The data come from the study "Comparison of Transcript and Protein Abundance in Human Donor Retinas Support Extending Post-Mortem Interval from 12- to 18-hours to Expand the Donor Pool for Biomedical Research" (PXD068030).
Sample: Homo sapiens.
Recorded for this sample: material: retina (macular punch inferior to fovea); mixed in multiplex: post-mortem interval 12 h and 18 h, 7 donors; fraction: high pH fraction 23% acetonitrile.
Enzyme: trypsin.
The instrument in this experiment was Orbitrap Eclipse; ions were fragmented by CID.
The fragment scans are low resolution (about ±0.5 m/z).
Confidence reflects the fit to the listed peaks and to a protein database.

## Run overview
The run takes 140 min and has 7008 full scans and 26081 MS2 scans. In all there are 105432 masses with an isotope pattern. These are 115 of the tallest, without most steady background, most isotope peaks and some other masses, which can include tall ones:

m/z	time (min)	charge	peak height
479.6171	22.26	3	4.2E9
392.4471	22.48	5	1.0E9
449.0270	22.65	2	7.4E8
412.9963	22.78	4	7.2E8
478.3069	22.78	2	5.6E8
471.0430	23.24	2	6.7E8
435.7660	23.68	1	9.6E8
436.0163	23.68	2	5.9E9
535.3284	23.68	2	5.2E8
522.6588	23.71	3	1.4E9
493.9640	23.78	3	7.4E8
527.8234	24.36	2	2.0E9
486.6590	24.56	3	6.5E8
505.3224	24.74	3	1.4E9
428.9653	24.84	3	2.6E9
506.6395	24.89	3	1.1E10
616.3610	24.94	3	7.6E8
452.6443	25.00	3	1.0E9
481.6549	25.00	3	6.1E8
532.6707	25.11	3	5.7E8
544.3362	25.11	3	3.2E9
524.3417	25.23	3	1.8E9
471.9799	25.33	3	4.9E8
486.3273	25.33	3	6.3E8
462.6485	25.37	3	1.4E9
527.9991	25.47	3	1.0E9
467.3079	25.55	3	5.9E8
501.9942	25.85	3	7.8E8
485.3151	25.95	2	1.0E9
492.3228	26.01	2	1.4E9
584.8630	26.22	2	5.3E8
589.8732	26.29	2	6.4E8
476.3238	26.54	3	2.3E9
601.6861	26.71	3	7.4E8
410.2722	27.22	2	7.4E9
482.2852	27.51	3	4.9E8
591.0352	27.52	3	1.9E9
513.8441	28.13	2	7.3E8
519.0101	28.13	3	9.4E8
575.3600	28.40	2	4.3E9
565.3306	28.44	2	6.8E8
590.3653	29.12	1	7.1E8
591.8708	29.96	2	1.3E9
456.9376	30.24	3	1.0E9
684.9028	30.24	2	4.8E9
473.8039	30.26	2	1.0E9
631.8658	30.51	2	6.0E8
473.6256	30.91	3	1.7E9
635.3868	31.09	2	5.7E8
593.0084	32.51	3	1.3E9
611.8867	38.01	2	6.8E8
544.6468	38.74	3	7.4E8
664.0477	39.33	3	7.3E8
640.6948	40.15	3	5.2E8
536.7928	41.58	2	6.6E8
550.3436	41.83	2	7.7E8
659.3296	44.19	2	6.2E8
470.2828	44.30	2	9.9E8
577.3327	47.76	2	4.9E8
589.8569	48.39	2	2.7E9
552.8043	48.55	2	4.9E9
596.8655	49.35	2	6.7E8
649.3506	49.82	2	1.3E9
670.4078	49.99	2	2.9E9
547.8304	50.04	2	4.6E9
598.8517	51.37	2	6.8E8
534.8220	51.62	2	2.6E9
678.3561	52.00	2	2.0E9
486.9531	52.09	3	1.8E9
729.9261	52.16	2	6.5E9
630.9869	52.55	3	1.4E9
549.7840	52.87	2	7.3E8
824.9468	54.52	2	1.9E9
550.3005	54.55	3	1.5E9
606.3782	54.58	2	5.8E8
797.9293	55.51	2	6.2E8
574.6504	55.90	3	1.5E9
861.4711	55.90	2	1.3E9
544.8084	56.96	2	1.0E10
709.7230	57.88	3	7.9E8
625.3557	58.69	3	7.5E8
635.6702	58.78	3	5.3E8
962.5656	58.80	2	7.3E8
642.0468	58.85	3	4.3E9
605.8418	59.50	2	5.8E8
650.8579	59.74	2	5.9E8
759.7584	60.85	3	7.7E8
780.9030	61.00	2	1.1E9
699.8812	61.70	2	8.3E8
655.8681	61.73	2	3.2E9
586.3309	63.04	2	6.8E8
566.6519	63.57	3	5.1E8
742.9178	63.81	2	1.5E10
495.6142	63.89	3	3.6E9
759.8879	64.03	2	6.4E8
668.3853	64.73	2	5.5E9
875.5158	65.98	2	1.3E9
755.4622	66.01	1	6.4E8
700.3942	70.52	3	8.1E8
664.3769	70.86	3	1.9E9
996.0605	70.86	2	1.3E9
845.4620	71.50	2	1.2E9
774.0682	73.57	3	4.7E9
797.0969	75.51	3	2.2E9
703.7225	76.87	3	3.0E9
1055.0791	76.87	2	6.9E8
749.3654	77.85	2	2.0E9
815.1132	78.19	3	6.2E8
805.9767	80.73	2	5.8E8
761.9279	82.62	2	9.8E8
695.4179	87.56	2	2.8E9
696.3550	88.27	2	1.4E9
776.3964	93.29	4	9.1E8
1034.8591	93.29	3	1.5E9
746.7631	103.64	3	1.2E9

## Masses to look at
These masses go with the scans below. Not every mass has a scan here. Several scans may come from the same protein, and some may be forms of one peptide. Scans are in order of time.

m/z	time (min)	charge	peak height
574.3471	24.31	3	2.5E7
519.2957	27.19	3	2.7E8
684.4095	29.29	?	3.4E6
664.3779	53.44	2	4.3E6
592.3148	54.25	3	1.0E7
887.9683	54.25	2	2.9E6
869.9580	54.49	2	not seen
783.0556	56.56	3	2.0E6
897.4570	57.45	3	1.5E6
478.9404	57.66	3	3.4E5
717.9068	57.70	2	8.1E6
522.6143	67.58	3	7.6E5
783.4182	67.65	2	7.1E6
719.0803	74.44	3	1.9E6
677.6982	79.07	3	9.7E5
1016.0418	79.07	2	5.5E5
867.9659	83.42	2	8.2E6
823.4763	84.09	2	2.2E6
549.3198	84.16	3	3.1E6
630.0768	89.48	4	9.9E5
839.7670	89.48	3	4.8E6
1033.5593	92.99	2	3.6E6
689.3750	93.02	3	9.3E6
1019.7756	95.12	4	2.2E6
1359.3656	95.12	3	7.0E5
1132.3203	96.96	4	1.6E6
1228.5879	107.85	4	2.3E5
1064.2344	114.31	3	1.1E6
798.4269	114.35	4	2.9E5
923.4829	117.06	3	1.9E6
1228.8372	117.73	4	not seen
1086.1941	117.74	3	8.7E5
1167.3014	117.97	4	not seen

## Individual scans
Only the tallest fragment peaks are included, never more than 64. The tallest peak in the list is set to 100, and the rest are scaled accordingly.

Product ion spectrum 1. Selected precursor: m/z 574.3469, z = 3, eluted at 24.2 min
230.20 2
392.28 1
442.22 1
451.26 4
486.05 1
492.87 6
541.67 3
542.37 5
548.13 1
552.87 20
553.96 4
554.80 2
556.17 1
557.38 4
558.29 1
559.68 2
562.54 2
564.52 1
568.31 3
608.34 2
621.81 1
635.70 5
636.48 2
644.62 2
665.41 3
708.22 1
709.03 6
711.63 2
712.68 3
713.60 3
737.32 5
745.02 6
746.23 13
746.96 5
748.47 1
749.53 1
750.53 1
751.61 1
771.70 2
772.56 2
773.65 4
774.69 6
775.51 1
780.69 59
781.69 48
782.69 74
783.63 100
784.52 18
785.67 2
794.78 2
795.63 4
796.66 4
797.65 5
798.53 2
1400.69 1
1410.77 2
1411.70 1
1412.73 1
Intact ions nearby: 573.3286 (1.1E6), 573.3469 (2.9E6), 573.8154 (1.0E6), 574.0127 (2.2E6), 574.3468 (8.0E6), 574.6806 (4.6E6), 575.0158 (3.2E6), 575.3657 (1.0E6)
Fragment assignments: 492.87 [y3^2] | 557.38 [y4^2] | 665.41 [y6^2] | 608.34 [b3] | 737.32 [b4]
First choice: [TMTpro]-SSEETK[TMTpro]K[TMTpro] (0.90)

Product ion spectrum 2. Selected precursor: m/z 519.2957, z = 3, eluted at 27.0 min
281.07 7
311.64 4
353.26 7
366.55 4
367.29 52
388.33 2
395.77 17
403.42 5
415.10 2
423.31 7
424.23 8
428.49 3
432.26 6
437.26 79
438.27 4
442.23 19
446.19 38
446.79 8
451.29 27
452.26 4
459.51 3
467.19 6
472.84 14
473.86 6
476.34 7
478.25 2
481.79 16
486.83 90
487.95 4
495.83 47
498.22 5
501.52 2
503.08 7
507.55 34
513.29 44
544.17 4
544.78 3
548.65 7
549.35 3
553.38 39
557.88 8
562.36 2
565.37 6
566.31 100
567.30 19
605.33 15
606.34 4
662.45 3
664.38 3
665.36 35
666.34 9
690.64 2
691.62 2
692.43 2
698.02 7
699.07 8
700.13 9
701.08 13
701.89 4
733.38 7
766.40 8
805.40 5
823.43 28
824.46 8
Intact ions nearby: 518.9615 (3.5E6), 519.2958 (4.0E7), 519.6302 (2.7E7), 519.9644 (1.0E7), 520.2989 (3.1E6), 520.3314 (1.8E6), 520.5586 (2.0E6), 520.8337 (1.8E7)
Fragment assignments: 451.29 [y1] | 566.31 [y2] | 665.36 [y3] | 766.40 [y4] | 823.43 [y5] | 442.23 [b1] | 605.33 [b2] | 733.38 [b3] | 367.29 [b3^2] | 395.77 [b4^2] | 446.19 [b5^2] | 495.83 [b6^2] | 553.38 [b7^2] | 437.26 [b5-18^2] | 486.83 [b6-18^2] | 513.29 [precursor-18^3] | 452.26 [y1 M+1] | 567.30 [y2 M+1] | 606.34 [b2 M+1] | 666.34 [y3 M+1] | 824.46 [y5 M+1]
First choice: [TMTpro]-HYQGTVDK[TMTpro] (0.99)

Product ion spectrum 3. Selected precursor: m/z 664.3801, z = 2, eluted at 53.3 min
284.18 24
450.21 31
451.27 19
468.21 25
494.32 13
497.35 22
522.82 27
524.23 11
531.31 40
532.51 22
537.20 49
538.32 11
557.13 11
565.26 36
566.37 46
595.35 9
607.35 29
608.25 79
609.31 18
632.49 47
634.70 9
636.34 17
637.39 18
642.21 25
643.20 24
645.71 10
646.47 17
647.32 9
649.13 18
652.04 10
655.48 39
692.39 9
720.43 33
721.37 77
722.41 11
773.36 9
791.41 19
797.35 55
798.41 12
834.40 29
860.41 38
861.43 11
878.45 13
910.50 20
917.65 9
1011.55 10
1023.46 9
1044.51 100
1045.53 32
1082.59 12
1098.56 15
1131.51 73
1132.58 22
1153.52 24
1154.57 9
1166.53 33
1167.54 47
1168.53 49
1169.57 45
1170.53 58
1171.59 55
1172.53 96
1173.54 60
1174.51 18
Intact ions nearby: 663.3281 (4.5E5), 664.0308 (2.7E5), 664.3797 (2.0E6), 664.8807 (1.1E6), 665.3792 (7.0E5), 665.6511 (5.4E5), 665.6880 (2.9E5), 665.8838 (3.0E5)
Fragment assignments: 531.31 [y5] | 773.36 [y7] | 860.41 [y8] | 468.21 [b1] | 797.35 [b4] | 910.50 [b5] | 1011.55 [b6] | 1082.59 [b7] | 1153.52 [b8] | 642.21 [y6-18] | 537.20 [b2-18] | 655.48 [precursor-18^2] | 538.32 [b2-18 M+1] | 798.41 [b4 M+1] | 861.43 [y8 M+1] | 1154.57 [b8 M+1]
First choice: [TMTpro]-YSLELTAAR (0.90)

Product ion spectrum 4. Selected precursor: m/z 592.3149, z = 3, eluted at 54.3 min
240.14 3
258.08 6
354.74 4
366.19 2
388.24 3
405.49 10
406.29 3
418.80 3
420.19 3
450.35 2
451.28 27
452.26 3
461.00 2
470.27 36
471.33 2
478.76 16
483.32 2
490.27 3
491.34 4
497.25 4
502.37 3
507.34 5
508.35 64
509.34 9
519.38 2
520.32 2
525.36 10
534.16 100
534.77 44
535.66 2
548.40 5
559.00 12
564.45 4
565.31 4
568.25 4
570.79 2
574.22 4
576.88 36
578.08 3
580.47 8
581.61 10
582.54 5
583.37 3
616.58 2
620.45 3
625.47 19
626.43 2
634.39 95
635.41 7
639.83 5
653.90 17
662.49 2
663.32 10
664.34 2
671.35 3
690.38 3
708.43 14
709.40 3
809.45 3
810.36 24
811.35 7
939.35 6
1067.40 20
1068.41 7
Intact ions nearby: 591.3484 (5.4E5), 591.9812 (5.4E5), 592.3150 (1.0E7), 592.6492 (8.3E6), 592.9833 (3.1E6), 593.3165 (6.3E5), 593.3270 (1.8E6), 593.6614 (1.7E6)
Fragment assignments: 451.28 [y1] | 508.35 [y2] | 708.43 [y4] | 354.74 [y4^2] | 418.80 [y5^2] | 483.32 [y6^2] | 420.19 [b1] | 663.32 [b3] | 810.36 [b4] | 939.35 [b5] | 470.27 [b5^2] | 1067.40 [b6] | 534.16 [b6^2] | 634.39 [b8^2] | 490.27 [y2-18] | 690.38 [y4-18] | 525.36 [b6-18^2] | 581.61 [b7-18^2] | 625.47 [b8-18^2] | 653.90 [b9-18^2] | 452.26 [y1 M+1] | 509.34 [y2 M+1] | 664.34 [b3 M+1] | 709.40 [y4 M+1] | 811.35 [b4 M+1] | 1068.41 [b6 M+1]
First choice: [TMTpro]-N[Deamidated]GWM[Oxidation]EQISGK[TMTpro] (0.98)

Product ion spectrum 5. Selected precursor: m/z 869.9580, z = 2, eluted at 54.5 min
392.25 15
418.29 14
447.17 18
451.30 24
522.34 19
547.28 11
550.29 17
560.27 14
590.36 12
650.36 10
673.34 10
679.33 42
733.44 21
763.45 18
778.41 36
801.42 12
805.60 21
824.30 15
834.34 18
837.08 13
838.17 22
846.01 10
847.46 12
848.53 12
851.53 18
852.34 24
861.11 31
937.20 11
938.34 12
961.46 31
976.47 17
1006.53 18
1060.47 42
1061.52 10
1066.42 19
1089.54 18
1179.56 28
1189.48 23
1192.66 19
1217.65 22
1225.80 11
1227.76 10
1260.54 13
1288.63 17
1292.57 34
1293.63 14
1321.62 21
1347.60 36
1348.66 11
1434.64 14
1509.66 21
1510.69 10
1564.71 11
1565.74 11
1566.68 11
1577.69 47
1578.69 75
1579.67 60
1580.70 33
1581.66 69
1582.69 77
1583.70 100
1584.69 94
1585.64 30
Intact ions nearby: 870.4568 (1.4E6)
Fragment assignments: 447.17 [y4] | 560.27 [y5] | 673.34 [y6] | 801.42 [y7] | 961.46 [y8] | 1060.47 [y9] | 1189.48 [y10] | 1260.54 [y11] | 1347.60 [y12] | 392.25 [b1] | 550.29 [b3] | 679.33 [b4] | 778.41 [b5] | 938.34 [b6] | 1066.42 [b7] | 1179.56 [b8] | 1292.57 [b9] | 1564.71 [b12] | 451.30 [a2] | 522.34 [a3] | 1321.62 [a10] | 861.11 [precursor-18^2] | 1061.52 [y9 M+1] | 1293.63 [b9 M+1] | 1348.66 [y12 M+1] | 1565.74 [b12 M+1]
First choice: [TMTpro]-SSAEVC[Carbamidomethyl]QLLGSQR (0.99)

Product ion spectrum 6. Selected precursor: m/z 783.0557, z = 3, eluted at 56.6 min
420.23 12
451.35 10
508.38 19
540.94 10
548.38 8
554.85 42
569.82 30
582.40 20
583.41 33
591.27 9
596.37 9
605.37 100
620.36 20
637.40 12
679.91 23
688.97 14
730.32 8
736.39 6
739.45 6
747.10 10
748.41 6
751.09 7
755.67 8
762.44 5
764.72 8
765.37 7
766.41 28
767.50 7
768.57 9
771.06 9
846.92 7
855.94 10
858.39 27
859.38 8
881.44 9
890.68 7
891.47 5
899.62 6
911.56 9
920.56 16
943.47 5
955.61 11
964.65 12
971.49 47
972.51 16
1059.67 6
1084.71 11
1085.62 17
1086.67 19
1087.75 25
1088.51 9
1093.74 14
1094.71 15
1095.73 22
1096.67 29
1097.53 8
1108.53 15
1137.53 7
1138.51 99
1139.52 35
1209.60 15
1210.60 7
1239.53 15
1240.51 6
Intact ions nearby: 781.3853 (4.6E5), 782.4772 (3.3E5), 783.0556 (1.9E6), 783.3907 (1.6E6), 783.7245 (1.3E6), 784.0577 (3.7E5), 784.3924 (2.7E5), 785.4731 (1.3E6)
Fragment assignments: 451.35 [y1] | 508.38 [y2] | 637.40 [y3] | 766.41 [y4] | 881.44 [y5] | 1138.51 [y7] | 569.82 [y7^2] | 1239.53 [y8] | 688.97 [y9^2] | 964.65 [y13^2] | 420.23 [b1] | 583.41 [b2] | 730.32 [b3] | 858.39 [b4] | 971.49 [b5] | 1108.53 [b6] | 554.85 [b6^2] | 1209.60 [b7] | 605.37 [b7^2] | 855.94 [b11^2] | 920.56 [b12^2] | 748.41 [y4-18] | 679.91 [y9-18^2] | 736.39 [y10-18^2] | 955.61 [y13-18^2] | 596.37 [b7-18^2] | 846.92 [b11-18^2] | 911.56 [b12-18^2] | 943.47 [a5] | 620.36 [y8^2 or y3-17] | 767.50 [y4 M+1] | 859.38 [b4 M+1] | 972.51 [b5 M+1] | 1139.52 [y7 M+1] | 1210.60 [b7 M+1] | 1240.51 [y8 M+1]
First choice: [TMTpro]-DYFQIHTPC[Carbamidomethyl]DEEGK[TMTpro] (0.99)

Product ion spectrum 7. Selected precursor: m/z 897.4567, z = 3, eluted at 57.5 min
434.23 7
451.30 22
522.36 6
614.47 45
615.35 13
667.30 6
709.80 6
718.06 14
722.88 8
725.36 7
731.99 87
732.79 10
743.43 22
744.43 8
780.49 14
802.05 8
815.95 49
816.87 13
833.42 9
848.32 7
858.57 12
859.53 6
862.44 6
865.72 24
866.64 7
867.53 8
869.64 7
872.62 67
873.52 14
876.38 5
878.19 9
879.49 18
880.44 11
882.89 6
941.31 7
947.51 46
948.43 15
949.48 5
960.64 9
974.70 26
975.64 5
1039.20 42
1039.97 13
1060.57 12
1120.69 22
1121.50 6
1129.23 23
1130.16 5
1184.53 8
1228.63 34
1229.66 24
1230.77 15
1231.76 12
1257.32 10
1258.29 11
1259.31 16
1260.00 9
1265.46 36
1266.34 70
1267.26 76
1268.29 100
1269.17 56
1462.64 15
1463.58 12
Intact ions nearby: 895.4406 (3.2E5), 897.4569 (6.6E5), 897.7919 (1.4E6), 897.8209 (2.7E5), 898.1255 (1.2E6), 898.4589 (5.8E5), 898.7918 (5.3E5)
Fragment assignments: 451.30 [y1] | 614.47 [y2] | 743.43 [y3] | 947.51 [y5] | 1060.57 [y6] | 1228.63 [y8] | 1129.23 [y17^2] | 434.23 [b1] | 667.30 [b9^2] | 1462.64 [b10] | 731.99 [b10^2] | 780.49 [b11^2] | 815.95 [b12^2] | 872.62 [b13^2] | 974.70 [b15^2] | 1039.20 [b16^2] | 1120.69 [b17^2] | 725.36 [y3-18] | 833.42 [y13-18^2] | 722.88 [b10-18^2] | 615.35 [y2 M+1] | 744.43 [y3 M+1] | 948.43 [y5 M+1] | 1229.66 [y8 M+1] | 1463.58 [b10 M+1]
First choice: [TMTpro]-EC[Carbamidomethyl]RPC[Carbamidomethyl]PAGTEPALGFEYK[TMTpro] (0.99)

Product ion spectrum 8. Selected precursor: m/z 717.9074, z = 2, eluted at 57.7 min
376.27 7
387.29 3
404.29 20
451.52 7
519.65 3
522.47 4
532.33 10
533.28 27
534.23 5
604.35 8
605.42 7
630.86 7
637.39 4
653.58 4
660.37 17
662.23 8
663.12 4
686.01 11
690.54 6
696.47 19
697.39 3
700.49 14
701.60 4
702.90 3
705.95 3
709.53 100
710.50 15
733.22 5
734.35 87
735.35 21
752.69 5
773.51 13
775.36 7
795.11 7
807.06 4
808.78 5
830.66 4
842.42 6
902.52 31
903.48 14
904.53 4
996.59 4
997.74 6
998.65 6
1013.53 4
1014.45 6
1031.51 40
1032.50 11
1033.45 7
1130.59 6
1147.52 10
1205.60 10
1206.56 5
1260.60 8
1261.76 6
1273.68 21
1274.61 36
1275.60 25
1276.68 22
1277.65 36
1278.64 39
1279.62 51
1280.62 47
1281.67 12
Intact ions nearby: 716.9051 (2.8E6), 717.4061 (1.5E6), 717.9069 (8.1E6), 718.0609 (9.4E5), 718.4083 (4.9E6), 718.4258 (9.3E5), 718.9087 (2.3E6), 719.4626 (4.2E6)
Fragment assignments: 533.28 [y4] | 662.23 [y5] | 775.36 [y6] | 903.48 [y7] | 1031.51 [y8] | 404.29 [b1] | 532.33 [b2] | 660.37 [b3] | 773.51 [b4] | 902.52 [b5] | 1147.52 [b7] | 1260.60 [b8] | 1013.53 [y8-18] | 1014.45 [y8-17] | 1130.59 [b7-17] | 376.27 [a1] | 534.23 [y4 M+1] | 663.12 [y5 M+1] | 904.53 [y7 M+1] | 1032.50 [y8 M+1] | 1261.76 [b8 M+1]
First choice: [TMTpro]-VQQLEMNLR (0.99)

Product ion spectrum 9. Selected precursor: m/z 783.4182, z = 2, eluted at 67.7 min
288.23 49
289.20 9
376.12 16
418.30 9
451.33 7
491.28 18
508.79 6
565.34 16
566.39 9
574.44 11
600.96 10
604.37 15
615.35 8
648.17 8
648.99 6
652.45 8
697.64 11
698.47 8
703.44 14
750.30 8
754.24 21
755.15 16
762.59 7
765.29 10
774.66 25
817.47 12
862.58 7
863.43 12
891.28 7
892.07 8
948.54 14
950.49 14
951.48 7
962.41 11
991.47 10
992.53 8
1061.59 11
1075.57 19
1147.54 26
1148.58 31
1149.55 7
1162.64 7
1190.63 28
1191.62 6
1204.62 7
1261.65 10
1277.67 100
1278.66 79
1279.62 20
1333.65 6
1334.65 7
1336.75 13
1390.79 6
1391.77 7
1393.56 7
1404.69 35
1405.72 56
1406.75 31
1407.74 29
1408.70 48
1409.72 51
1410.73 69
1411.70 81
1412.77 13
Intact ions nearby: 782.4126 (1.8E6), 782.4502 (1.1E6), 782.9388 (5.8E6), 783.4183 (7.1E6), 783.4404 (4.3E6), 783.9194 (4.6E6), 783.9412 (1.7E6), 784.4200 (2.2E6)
Fragment assignments: 376.12 [y4] | 863.43 [y8] | 962.41 [y9] | 1075.57 [y10] | 1204.62 [y11] | 491.28 [b2] | 604.37 [b3] | 703.44 [b4] | 817.47 [b5] | 948.54 [b6] | 1061.59 [b7] | 1190.63 [b8] | 1334.65 [b10] | 1391.77 [b11] | 1162.64 [a8] | 774.66 [precursor-18^2] | 1191.62 [b8 M+1]
First choice: [TMTpro]-GEIVNMLEGSGR (0.90)

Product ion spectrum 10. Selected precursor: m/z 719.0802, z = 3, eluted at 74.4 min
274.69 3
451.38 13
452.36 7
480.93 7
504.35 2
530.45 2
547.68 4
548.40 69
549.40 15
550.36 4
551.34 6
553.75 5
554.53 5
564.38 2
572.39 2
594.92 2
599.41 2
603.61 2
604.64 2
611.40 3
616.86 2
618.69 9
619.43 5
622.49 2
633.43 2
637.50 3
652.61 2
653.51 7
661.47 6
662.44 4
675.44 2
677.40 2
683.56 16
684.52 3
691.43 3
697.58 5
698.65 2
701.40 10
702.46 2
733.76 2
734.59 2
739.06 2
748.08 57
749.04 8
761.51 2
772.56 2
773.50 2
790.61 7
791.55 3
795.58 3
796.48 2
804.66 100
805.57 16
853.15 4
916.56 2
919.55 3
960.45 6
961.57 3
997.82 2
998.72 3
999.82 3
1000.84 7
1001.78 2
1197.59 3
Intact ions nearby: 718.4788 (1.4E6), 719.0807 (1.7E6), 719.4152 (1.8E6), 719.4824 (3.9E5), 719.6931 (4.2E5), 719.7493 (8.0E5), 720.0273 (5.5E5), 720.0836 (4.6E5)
Fragment assignments: 451.38 [y1] | 548.40 [y2] | 661.47 [y3] | 790.61 [y4] | 919.55 [y5] | 633.43 [b3] | 618.69 [b8^2] | 683.56 [b9^2] | 748.08 [b10^2] | 804.66 [b11^2] | 853.15 [b12^2] | 772.56 [y4-18] | 773.50 [y4-17] | 549.40 [y2 M+1] | 791.55 [y4 M+1]
First choice: [TMTpro]-RGDIFTLEEELPK[TMTpro] (0.99)

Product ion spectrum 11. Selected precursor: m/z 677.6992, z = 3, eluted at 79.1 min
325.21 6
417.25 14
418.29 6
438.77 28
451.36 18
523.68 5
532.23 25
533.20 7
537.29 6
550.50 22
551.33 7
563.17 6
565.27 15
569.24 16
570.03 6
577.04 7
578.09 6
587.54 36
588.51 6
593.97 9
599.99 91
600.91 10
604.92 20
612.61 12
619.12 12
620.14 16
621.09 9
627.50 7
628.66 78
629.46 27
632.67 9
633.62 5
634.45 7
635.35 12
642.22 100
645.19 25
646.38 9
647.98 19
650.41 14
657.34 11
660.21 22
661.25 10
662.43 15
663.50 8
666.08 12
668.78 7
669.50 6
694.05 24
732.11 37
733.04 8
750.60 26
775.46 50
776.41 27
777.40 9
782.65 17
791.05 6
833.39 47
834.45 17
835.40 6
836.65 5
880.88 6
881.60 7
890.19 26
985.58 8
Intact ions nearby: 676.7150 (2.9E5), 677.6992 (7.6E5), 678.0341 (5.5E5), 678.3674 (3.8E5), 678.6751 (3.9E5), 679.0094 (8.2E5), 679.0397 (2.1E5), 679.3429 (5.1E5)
Fragment assignments: 417.25 [y4] | 532.23 [y5] | 645.19 [y6] | 776.41 [y7] | 833.39 [y8] | 523.68 [y10^2] | 563.17 [b2] | 662.43 [b3] | 775.46 [b4] | 985.58 [b6] | 599.99 [b8^2] | 694.05 [b10^2] | 750.60 [b11^2] | 836.65 [b13^2] | 634.45 [a3] | 628.66 [b9^2 or y12^2] | 533.20 [y5 M+1] | 646.38 [y6 M+1] | 663.50 [b3 M+1] | 777.40 [y7 M+1] | 834.45 [y8 M+1]
First choice: [TMTpro]-EEVLPINVGMLN[Deamidated]GGQR (0.95)

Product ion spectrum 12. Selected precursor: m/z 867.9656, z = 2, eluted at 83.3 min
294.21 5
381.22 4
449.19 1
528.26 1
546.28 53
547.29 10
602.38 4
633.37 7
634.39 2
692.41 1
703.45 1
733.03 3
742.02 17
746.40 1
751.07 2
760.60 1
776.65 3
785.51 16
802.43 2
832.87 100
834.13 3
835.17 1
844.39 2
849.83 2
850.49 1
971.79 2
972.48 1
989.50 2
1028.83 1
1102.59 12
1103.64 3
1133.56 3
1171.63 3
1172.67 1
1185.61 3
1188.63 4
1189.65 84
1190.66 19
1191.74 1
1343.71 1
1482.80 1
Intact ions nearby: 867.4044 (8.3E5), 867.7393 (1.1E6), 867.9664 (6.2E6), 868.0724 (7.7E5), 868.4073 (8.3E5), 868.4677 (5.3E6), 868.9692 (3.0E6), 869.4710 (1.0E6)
Fragment assignments: 546.28 [y5] | 633.37 [y6] | 1133.56 [y11] | 602.38 [b3] | 703.45 [b4] | 989.50 [b7] | 1102.59 [b8] | 1189.65 [b9] | 1482.80 [b12] | 1171.63 [b9-18] | 547.29 [y5 M+1] | 634.39 [y6 M+1] | 1103.64 [b8 M+1] | 1190.66 [b9 M+1]
First choice: [TMTpro]-SPITGNDLSPPVSF (0.99)

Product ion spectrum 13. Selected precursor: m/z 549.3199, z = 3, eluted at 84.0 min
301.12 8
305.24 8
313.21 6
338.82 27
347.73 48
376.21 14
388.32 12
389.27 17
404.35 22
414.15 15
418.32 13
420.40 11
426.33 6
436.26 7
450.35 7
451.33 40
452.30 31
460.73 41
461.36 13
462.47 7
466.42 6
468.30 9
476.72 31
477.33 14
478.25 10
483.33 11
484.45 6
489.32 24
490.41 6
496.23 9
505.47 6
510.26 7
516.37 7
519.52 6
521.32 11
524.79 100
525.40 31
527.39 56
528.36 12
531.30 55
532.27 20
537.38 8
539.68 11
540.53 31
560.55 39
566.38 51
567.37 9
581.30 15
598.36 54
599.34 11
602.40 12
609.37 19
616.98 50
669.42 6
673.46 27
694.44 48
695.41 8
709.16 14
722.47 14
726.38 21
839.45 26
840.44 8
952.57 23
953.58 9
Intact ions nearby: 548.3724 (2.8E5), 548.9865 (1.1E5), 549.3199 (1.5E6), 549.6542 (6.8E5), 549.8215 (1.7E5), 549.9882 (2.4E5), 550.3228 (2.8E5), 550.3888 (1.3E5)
Fragment assignments: 451.33 [y1] | 566.38 [y2] | 694.44 [y3] | 347.73 [y3^2] | 404.35 [y4^2] | 524.79 [y6^2] | 560.55 [y7^2] | 616.98 [y8^2] | 673.46 [y9^2] | 709.16 [y10^2] | 301.12 [b3] | 414.15 [b4] | 527.39 [b5] | 726.38 [b7] | 839.45 [b8] | 420.40 [b8^2] | 952.57 [b9] | 476.72 [b9^2] | 510.26 [b5-17] | 598.36 [b6 or b11^2] | 528.36 [b5 M+1] | 567.37 [y2 M+1] | 695.41 [y3 M+1] | 840.44 [b8 M+1] | 953.58 [b9 M+1]
First choice: DNALLAQLIQDK[TMTpro] (0.99)

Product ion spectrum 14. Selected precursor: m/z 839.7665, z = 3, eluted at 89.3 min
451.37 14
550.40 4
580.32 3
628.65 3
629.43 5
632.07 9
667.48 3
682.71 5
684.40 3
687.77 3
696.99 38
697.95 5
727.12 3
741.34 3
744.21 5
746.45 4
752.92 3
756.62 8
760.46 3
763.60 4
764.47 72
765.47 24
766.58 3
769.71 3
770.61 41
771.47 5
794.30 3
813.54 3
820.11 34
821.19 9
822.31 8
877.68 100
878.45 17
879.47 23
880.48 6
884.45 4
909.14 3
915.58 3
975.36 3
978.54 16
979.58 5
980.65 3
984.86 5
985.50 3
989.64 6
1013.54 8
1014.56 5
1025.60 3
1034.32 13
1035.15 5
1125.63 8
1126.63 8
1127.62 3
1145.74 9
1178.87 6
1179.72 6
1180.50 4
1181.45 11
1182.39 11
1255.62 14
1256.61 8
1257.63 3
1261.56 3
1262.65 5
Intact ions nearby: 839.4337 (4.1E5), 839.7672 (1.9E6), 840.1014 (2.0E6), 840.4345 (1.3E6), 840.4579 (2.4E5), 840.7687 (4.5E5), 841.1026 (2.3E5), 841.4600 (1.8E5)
Fragment assignments: 451.37 [y1] | 580.32 [y2] | 667.48 [y3] | 764.47 [y4] | 879.47 [y5] | 978.54 [y6] | 1125.63 [y7] | 1262.65 [y8] | 632.07 [y8^2] | 752.92 [y10^2] | 813.54 [b4] | 884.45 [b5] | 1013.54 [b6] | 1126.63 [b7] | 1255.62 [b8] | 696.99 [b9^2] | 770.61 [b10^2] | 820.11 [b11^2] | 877.68 [b12^2] | 746.45 [y4-18] | 1034.32 [b15^2 or y15-17^2] | 765.47 [y4 M+1] | 880.48 [y5 M+1] | 979.58 [y6 M+1] | 1014.56 [b6 M+1] | 1127.62 [b7 M+1] | 1256.61 [b8 M+1]
First choice: [TMTpro]-EFTMAEIEHFVDPSEK[TMTpro] (0.99)

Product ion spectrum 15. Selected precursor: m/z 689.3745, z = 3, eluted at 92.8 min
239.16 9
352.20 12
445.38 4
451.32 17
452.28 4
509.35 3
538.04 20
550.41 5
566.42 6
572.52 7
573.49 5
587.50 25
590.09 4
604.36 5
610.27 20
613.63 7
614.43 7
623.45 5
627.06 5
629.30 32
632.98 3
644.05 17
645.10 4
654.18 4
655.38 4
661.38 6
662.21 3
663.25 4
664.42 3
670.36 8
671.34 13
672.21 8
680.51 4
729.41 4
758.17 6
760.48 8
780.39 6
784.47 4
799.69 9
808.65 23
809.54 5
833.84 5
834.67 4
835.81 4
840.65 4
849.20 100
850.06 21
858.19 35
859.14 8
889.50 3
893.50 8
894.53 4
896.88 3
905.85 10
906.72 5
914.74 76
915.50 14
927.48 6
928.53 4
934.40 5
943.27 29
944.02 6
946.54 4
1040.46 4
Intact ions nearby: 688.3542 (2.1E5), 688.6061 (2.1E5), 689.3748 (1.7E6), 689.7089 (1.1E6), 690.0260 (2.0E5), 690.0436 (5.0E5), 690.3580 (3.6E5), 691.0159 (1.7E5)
Fragment assignments: 239.16 [y2] | 352.20 [y3] | 451.32 [y4] | 780.39 [y7] | 893.50 [y8] | 661.38 [b4] | 760.48 [b5] | 889.50 [b6] | 538.04 [b8^2] | 587.50 [b9^2] | 644.05 [b10^2] | 808.65 [b13^2] | 858.19 [b14^2] | 914.74 [b15^2] | 943.27 [b16^2] | 799.69 [b13-18^2] | 849.20 [b14-18^2] | 452.28 [y4 M+1] | 662.21 [b4 M+1] | 894.53 [y8 M+1]
First choice: [TMTpro]-LGDAVEQGVINNTVLGY (0.90)

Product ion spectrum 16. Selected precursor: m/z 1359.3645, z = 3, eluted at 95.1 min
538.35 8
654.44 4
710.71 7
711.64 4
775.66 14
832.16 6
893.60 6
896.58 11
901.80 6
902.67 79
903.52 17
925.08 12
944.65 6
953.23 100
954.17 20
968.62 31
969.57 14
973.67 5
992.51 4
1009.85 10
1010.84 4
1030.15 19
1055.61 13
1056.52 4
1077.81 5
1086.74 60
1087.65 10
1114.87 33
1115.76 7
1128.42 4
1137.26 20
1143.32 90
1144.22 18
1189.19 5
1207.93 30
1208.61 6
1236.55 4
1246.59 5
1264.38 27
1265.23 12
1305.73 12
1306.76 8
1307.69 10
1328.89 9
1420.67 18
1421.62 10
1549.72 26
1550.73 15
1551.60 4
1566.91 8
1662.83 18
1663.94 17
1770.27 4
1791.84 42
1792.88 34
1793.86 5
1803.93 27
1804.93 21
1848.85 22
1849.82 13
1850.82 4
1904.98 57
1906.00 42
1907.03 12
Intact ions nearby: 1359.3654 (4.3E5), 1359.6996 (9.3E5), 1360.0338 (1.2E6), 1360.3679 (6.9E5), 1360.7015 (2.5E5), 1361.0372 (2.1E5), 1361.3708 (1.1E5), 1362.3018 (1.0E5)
Fragment assignments: 538.35 [y2] | 968.62 [y6] | 1055.61 [y7] | 1305.73 [y9] | 1803.93 [y15] | 902.67 [y15^2] | 1904.98 [y16] | 953.23 [y16^2] | 1009.85 [y17^2] | 1114.87 [y19^2] | 1143.32 [y20^2] | 1207.93 [y21^2] | 1264.38 [y22^2] | 1328.89 [y23^2] | 992.51 [b6] | 1236.55 [b8] | 1307.69 [b9] | 654.44 [b9^2] | 1420.67 [b10] | 1549.72 [b11] | 1662.83 [b12] | 1791.84 [b13] | 896.58 [b13^2] | 1848.85 [b14] | 925.08 [b14^2] | 1030.15 [b16^2] | 1086.74 [b17^2] | 1137.26 [b18^2] | 1208.61 [a8] | 969.57 [y6 M+1] | 1056.52 [y7 M+1] | 1306.76 [y9 M+1] | 1421.62 [b10 M+1] | 1550.73 [b11 M+1] | 1663.94 [b12 M+1] | 1792.88 [b13 M+1] | 1804.93 [y15 M+1] | 1849.82 [b14 M+1] | 1906.00 [y16 M+1]
First choice: [TMTpro]-LDDQSEDEALELEGPLITPGSGSIYSSPGLYSK[TMTpro] (0.90)

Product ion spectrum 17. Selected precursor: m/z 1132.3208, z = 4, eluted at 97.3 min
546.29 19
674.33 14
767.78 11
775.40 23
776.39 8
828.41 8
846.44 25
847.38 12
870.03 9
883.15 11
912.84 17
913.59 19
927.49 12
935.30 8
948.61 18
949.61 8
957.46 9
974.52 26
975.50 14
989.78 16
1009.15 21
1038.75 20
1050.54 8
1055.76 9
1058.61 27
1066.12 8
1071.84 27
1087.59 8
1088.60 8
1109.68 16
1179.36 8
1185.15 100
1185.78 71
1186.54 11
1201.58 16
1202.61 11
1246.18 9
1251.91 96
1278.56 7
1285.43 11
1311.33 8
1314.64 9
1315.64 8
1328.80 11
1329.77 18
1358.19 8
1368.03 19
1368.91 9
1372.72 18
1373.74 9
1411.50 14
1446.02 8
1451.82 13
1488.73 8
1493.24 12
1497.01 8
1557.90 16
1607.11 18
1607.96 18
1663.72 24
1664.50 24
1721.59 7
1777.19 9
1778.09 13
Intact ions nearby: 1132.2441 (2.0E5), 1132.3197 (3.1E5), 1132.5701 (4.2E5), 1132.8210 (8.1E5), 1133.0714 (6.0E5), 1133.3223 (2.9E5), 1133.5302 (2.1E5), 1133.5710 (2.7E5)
Fragment assignments: 546.29 [y4] | 674.33 [y5] | 775.40 [y6] | 846.44 [y7] | 974.52 [y8] | 1087.59 [y9] | 1201.58 [y10] | 1314.64 [y11] | 1109.68 [b7] | 1311.33 [b20^2] | 1368.03 [b21^2] | 1411.50 [b22^2] | 1493.24 [b23^2] | 1607.11 [b25^2] | 1777.19 [b28^2] | 828.41 [y7-18] | 957.46 [y8-17] | 776.39 [y6 M+1] | 847.38 [y7 M+1] | 975.50 [y8 M+1] | 1202.61 [y10 M+1] | 1315.64 [y11 M+1]
First choice: [TMTpro]-LNLFTTDEEEEQAALTRPEELSYEVINIQATQDQQR (0.90)

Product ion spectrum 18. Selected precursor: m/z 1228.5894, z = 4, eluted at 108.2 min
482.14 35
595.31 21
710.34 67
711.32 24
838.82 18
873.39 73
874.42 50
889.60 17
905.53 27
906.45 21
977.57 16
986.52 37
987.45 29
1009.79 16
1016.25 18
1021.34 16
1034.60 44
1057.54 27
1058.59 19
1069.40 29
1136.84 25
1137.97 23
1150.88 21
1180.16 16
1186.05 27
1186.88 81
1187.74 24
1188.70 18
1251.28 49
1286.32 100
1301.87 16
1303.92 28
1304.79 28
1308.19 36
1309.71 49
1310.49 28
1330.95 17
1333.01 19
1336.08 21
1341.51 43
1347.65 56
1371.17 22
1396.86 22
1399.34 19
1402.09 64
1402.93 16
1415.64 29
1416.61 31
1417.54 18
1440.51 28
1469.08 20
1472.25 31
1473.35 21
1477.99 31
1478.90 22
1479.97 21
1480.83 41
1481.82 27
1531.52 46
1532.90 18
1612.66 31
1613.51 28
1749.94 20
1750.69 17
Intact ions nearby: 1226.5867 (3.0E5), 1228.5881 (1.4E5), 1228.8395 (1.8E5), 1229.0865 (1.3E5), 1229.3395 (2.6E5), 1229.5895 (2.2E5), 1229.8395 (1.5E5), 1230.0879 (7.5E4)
Fragment assignments: 482.14 [y3] | 595.31 [y4] | 710.34 [y5] | 873.39 [y6] | 986.52 [y7] | 1057.54 [y8] | 1415.64 [y11] | 905.53 [b6] | 1034.60 [b7] | 1016.25 [b16^2] | 1136.84 [b18^2] | 1186.05 [b19^2] | 1612.66 [b26^2] | 711.32 [y5 M+1] | 874.42 [y6 M+1] | 987.45 [y7 M+1] | 1058.59 [y8 M+1] | 1416.61 [y11 M+1]
First choice: [TMTpro]-VSDTVVEPYNATLSIHQLVENTDETYC[Carbamidomethyl]IDNEALYDIC[Carbamidomethyl]FR (0.90)

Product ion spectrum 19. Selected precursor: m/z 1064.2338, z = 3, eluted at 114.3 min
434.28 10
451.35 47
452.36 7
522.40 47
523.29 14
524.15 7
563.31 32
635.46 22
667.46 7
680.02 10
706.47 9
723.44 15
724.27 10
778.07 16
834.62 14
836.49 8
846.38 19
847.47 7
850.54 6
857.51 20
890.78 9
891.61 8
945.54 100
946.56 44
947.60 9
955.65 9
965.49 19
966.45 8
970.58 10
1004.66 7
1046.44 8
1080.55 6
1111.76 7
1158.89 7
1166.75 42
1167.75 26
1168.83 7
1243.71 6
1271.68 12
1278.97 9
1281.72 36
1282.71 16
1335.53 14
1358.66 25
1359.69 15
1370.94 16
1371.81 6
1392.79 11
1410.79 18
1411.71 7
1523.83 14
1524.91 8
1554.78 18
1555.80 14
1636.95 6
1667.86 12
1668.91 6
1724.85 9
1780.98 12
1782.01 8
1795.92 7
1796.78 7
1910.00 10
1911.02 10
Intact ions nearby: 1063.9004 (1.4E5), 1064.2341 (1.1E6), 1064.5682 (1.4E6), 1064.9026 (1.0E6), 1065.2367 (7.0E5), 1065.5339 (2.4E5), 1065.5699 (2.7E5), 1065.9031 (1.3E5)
Fragment assignments: 451.35 [y1] | 522.40 [y2] | 635.46 [y3] | 706.47 [y4] | 857.51 [y5] | 970.58 [y6] | 1166.75 [y8] | 1281.72 [y9] | 1410.79 [y10] | 1523.83 [y11] | 1636.95 [y12] | 434.28 [b1] | 563.31 [b2] | 846.38 [b4] | 945.54 [b5] | 1271.68 [b8] | 1358.66 [b9] | 680.02 [b9^2] | 1554.78 [b11] | 778.07 [b11^2] | 1667.86 [b12] | 834.62 [b12^2] | 1780.98 [b13] | 1910.00 [b14] | 955.65 [b14^2] | 1278.97 [b20^2] | 1335.53 [b21^2] | 1370.94 [b22^2] | 1392.79 [y10-18] | 452.36 [y1 M+1] | 523.29 [y2 M+1] | 847.47 [b4 M+1] | 946.56 [b5 M+1] | 1282.71 [y9 M+1] | 1359.69 [b9 M+1] | 1411.71 [y10 M+1] | 1524.91 [y11 M+1] | 1555.80 [b11 M+1] | 1668.91 [b12 M+1] | 1782.01 [b13 M+1] | 1911.02 [b14 M+1]
First choice: [TMTpro]-EEPWVDPNSPVLLEDPVLC[Trioxidation]ALAK[TMTpro] (0.90)

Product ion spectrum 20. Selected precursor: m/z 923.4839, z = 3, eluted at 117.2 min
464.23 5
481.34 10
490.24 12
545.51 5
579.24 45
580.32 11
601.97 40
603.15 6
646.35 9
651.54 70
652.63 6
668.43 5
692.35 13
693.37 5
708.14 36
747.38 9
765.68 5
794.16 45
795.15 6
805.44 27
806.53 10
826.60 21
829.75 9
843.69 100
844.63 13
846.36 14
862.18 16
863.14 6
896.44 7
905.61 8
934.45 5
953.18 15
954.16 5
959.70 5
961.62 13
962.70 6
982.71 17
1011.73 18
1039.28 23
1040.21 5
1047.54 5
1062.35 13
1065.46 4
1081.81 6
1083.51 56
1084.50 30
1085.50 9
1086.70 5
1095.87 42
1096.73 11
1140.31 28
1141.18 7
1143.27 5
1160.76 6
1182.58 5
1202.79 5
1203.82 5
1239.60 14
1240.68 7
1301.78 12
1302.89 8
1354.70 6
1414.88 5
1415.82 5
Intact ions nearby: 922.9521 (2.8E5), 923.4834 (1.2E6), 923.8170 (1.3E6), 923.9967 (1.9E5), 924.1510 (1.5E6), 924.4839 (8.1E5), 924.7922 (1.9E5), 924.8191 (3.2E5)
Fragment assignments: 464.23 [y3] | 579.24 [y4] | 692.35 [y5] | 805.44 [y6] | 1083.51 [y8] | 1182.58 [y9] | 1239.60 [y10] | 1354.70 [y11] | 961.62 [b6] | 481.34 [b6^2] | 1202.79 [b8] | 601.97 [b8^2] | 1301.78 [b9] | 651.54 [b9^2] | 1414.88 [b10] | 708.14 [b10^2] | 765.68 [b11^2] | 794.16 [b12^2] | 843.69 [b13^2] | 982.71 [b15^2] | 1039.28 [b16^2] | 1095.87 [b17^2] | 1065.46 [y8-18] | 580.32 [y4 M+1] | 693.37 [y5 M+1] | 806.53 [y6 M+1] | 962.70 [b6 M+1] | 1084.50 [y8 M+1] | 1203.82 [b8 M+1] | 1240.68 [y10 M+1] | 1302.89 [b9 M+1] | 1415.82 [b10 M+1]
First choice: [TMTpro]-SEVELVQLVIDGVN[Deamidated]YLIDC[Carbamidomethyl]ER (0.95)

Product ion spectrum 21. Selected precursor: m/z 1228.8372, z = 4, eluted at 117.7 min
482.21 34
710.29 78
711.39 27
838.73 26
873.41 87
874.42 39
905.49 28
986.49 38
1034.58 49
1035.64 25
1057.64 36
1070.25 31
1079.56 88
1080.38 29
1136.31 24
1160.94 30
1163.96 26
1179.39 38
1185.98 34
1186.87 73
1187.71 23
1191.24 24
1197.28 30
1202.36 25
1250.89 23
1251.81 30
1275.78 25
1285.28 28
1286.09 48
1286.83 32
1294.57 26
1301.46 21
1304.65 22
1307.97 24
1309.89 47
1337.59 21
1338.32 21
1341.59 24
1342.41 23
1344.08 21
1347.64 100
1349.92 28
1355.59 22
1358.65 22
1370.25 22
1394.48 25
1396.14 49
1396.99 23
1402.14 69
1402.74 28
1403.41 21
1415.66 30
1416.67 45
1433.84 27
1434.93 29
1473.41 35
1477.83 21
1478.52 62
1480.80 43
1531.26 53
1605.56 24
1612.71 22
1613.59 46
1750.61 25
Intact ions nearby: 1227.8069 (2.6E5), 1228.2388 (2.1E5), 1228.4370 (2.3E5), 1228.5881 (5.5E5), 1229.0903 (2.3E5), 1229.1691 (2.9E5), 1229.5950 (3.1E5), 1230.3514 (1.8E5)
Fragment assignments: 482.21 [y3] | 710.29 [y5] | 873.41 [y6] | 986.49 [y7] | 1057.64 [y8] | 1415.66 [y11] | 1402.74 [y35^3] | 905.49 [b6] | 1034.58 [b7] | 1294.57 [b9] | 1185.98 [b19^2] | 1250.89 [b20^2] | 1358.65 [b22^2] | 1416.67 [b23^2] | 1480.80 [b24^2] | 1531.26 [b25^2] | 1612.71 [b26^2] | 1349.92 [b22-18^2] | 711.39 [y5 M+1] | 874.42 [y6 M+1] | 1035.64 [b7 M+1]
First choice: [TMTpro]-VSDTVVEPYNATLSIHQLVEN[Deamidated]TDETYC[Carbamidomethyl]IDNEALYDIC[Carbamidomethyl]FR (0.45); alternatively [TMTpro]-VSDTVVEPYNATLSIHQLVENTDETYC[Carbamidomethyl]IDN[Deamidated]EALYDIC[Carbamidomethyl]FR (0.20); alternatively [TMTpro]-VSDTVVEPYN[Deamidated]ATLSIHQLVENTDETYC[Carbamidomethyl]IDNEALYDIC[Carbamidomethyl]FR (0.15); alternatively [TMTpro]-VSDTVVEPYNATLSIHQ[Deamidated]LVENTDETYC[Carbamidomethyl]IDNEALYDIC[Carbamidomethyl]FR (0.05)
The doubt is over which residue is modified.

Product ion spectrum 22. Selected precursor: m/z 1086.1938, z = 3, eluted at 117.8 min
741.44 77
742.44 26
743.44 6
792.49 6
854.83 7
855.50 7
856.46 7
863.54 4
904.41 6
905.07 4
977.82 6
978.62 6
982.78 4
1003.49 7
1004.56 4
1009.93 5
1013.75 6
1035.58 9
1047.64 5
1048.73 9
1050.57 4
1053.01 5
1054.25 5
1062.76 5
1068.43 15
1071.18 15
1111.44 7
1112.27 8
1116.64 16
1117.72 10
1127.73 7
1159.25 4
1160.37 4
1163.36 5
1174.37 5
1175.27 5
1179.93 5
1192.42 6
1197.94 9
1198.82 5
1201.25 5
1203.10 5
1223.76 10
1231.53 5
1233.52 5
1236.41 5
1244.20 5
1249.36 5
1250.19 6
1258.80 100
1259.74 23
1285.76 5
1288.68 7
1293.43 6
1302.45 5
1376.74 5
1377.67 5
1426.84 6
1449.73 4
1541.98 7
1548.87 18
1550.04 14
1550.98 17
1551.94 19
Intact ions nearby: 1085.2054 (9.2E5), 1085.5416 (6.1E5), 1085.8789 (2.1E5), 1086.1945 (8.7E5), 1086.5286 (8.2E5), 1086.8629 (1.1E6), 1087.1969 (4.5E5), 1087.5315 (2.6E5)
Fragment assignments: no assignments
First choice: unknown

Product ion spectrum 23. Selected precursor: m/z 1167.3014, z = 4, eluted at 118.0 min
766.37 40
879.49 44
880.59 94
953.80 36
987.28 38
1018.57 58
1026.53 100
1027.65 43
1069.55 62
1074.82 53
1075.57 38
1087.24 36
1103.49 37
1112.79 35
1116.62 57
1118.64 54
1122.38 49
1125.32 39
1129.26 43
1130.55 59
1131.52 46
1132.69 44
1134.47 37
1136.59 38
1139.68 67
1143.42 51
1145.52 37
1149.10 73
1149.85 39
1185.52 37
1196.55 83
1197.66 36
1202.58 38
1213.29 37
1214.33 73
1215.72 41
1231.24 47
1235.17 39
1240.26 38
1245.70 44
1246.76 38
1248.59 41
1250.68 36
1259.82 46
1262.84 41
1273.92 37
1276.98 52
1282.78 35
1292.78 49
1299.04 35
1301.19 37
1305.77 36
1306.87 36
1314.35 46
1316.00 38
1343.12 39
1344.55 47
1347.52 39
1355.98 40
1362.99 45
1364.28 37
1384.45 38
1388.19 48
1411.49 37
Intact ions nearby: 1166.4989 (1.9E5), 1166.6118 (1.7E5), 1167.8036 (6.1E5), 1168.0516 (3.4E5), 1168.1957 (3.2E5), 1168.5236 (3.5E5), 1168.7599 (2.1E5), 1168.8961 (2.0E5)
Fragment assignments: 766.37 [y6] | 879.49 [y7] | 1026.53 [y8] | 1139.68 [y9] | 1196.55 [y10] | 1259.82 [y21^2] | 1018.57 [b6] | 1411.49 [b22^2] | 1027.65 [y8 M+1] | 1197.66 [y10 M+1]
First choice: [TMTpro]-QLETNQLDMDATLEELSVQQETEDQNYGIFLEMMEAR (0.90)

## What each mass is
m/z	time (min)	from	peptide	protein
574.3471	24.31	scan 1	[TMTpro]-SSEETK[TMTpro]K[TMTpro]	HP1BP3
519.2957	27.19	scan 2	[TMTpro]-HYQGTVDK[TMTpro]	STXBP1
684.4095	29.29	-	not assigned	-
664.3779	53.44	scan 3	[TMTpro]-YSLELTAAR	SPATA20
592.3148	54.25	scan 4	[TMTpro]-N[Deamidated]GWM[Oxidation]EQISGK[TMTpro]	HP1BP3
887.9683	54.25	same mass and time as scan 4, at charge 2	[TMTpro]-N[Deamidated]GWM[Oxidation]EQISGK[TMTpro]	HP1BP3
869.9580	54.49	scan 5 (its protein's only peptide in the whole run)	[TMTpro]-SSAEVC[Carbamidomethyl]QLLGSQR	HEG1 (rests on one peptide)
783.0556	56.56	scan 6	[TMTpro]-DYFQIHTPC[Carbamidomethyl]DEEGK[TMTpro]	ELAPOR2
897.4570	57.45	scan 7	[TMTpro]-EC[Carbamidomethyl]RPC[Carbamidomethyl]PAGTEPALGFEYK[TMTpro]	ELAPOR2
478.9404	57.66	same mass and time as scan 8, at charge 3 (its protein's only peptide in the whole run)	[TMTpro]-VQQLEMNLR	RRAGA (or a close relative) (rests on one peptide)
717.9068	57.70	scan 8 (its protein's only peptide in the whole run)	[TMTpro]-VQQLEMNLR	RRAGA (or a close relative) (rests on one peptide)
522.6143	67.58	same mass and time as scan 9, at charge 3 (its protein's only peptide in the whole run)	[TMTpro]-GEIVNMLEGSGR	ANK1 (rests on one peptide)
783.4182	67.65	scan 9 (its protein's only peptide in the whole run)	[TMTpro]-GEIVNMLEGSGR	ANK1 (rests on one peptide)
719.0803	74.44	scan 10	[TMTpro]-RGDIFTLEEELPK[TMTpro]	KDM4B
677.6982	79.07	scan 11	[TMTpro]-EEVLPINVGMLN[Deamidated]GGQR	DDHD2
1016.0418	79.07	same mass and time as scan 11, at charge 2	[TMTpro]-EEVLPINVGMLN[Deamidated]GGQR	DDHD2
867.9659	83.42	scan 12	[TMTpro]-SPITGNDLSPPVSF	GARS1
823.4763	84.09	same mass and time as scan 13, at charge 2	DNALLAQLIQDK[TMTpro]	STXBP1
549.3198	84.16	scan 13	DNALLAQLIQDK[TMTpro]	STXBP1
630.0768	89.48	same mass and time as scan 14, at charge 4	[TMTpro]-EFTMAEIEHFVDPSEK[TMTpro]	GARS1
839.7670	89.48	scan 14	[TMTpro]-EFTMAEIEHFVDPSEK[TMTpro]	GARS1
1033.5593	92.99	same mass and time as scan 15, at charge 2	[TMTpro]-LGDAVEQGVINNTVLGY	GARS1
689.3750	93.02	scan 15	[TMTpro]-LGDAVEQGVINNTVLGY	GARS1
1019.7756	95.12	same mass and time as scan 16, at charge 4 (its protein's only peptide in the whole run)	[TMTpro]-LDDQSEDEALELEGPLITPGSGSIYSSPGLYSK[TMTpro]	FERMT2 (rests on one peptide)
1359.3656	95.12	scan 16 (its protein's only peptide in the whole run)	[TMTpro]-LDDQSEDEALELEGPLITPGSGSIYSSPGLYSK[TMTpro]	FERMT2 (rests on one peptide)
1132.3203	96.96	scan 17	[TMTpro]-LNLFTTDEEEEQAALTRPEELSYEVINIQATQDQQR	OSCP1
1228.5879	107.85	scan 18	[TMTpro]-VSDTVVEPYNATLSIHQLVENTDETYC[Carbamidomethyl]IDNEALYDIC[Carbamidomethyl]FR	TUBB3
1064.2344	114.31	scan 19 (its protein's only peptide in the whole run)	[TMTpro]-EEPWVDPNSPVLLEDPVLC[Trioxidation]ALAK[TMTpro]	AKR1C1 (or a close relative) (rests on one peptide)
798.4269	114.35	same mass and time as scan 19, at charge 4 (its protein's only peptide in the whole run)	[TMTpro]-EEPWVDPNSPVLLEDPVLC[Trioxidation]ALAK[TMTpro]	AKR1C1 (or a close relative) (rests on one peptide)
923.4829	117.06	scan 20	[TMTpro]-SEVELVQLVIDGVN[Deamidated]YLIDC[Carbamidomethyl]ER	CKMT1A
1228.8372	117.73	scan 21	[TMTpro]-VSDTVVEPYNATLSIHQLVEN[Deamidated]TDETYC[Carbamidomethyl]IDNEALYDIC[Carbamidomethyl]FR (site uncertain)	TUBB3
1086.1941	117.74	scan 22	not assigned	-
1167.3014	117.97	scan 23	[TMTpro]-QLETNQLDMDATLEELSVQQETEDQNYGIFLEMMEAR	RABL6

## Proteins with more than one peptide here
- Scans 1 and 4: 2 peptides of Heterochromatin protein 1-binding protein 3 (HP1BP3, Q5SSJ5). These scans cover residues 110-116 and 394-403 of its 553 residues.
- Scans 2 and 13: 2 peptides of Syntaxin-binding protein 1 (STXBP1, P61764). These scans cover residues 197-208 and 357-364 of its 594 residues.
- Scans 6 and 7: 2 peptides of Endosome/lysosome-associated apoptosis and autophagy regulator family member 2 (ELAPOR2, A8MWY0). These scans cover residues 350-363 and 424-441 of its 1029 residues.
- Scans 12, 14 and 15: 3 peptides of Glycine--tRNA ligase (GARS1, P41250). These scans cover residues 265-278, 345-360 and 392-408 of its 739 residues.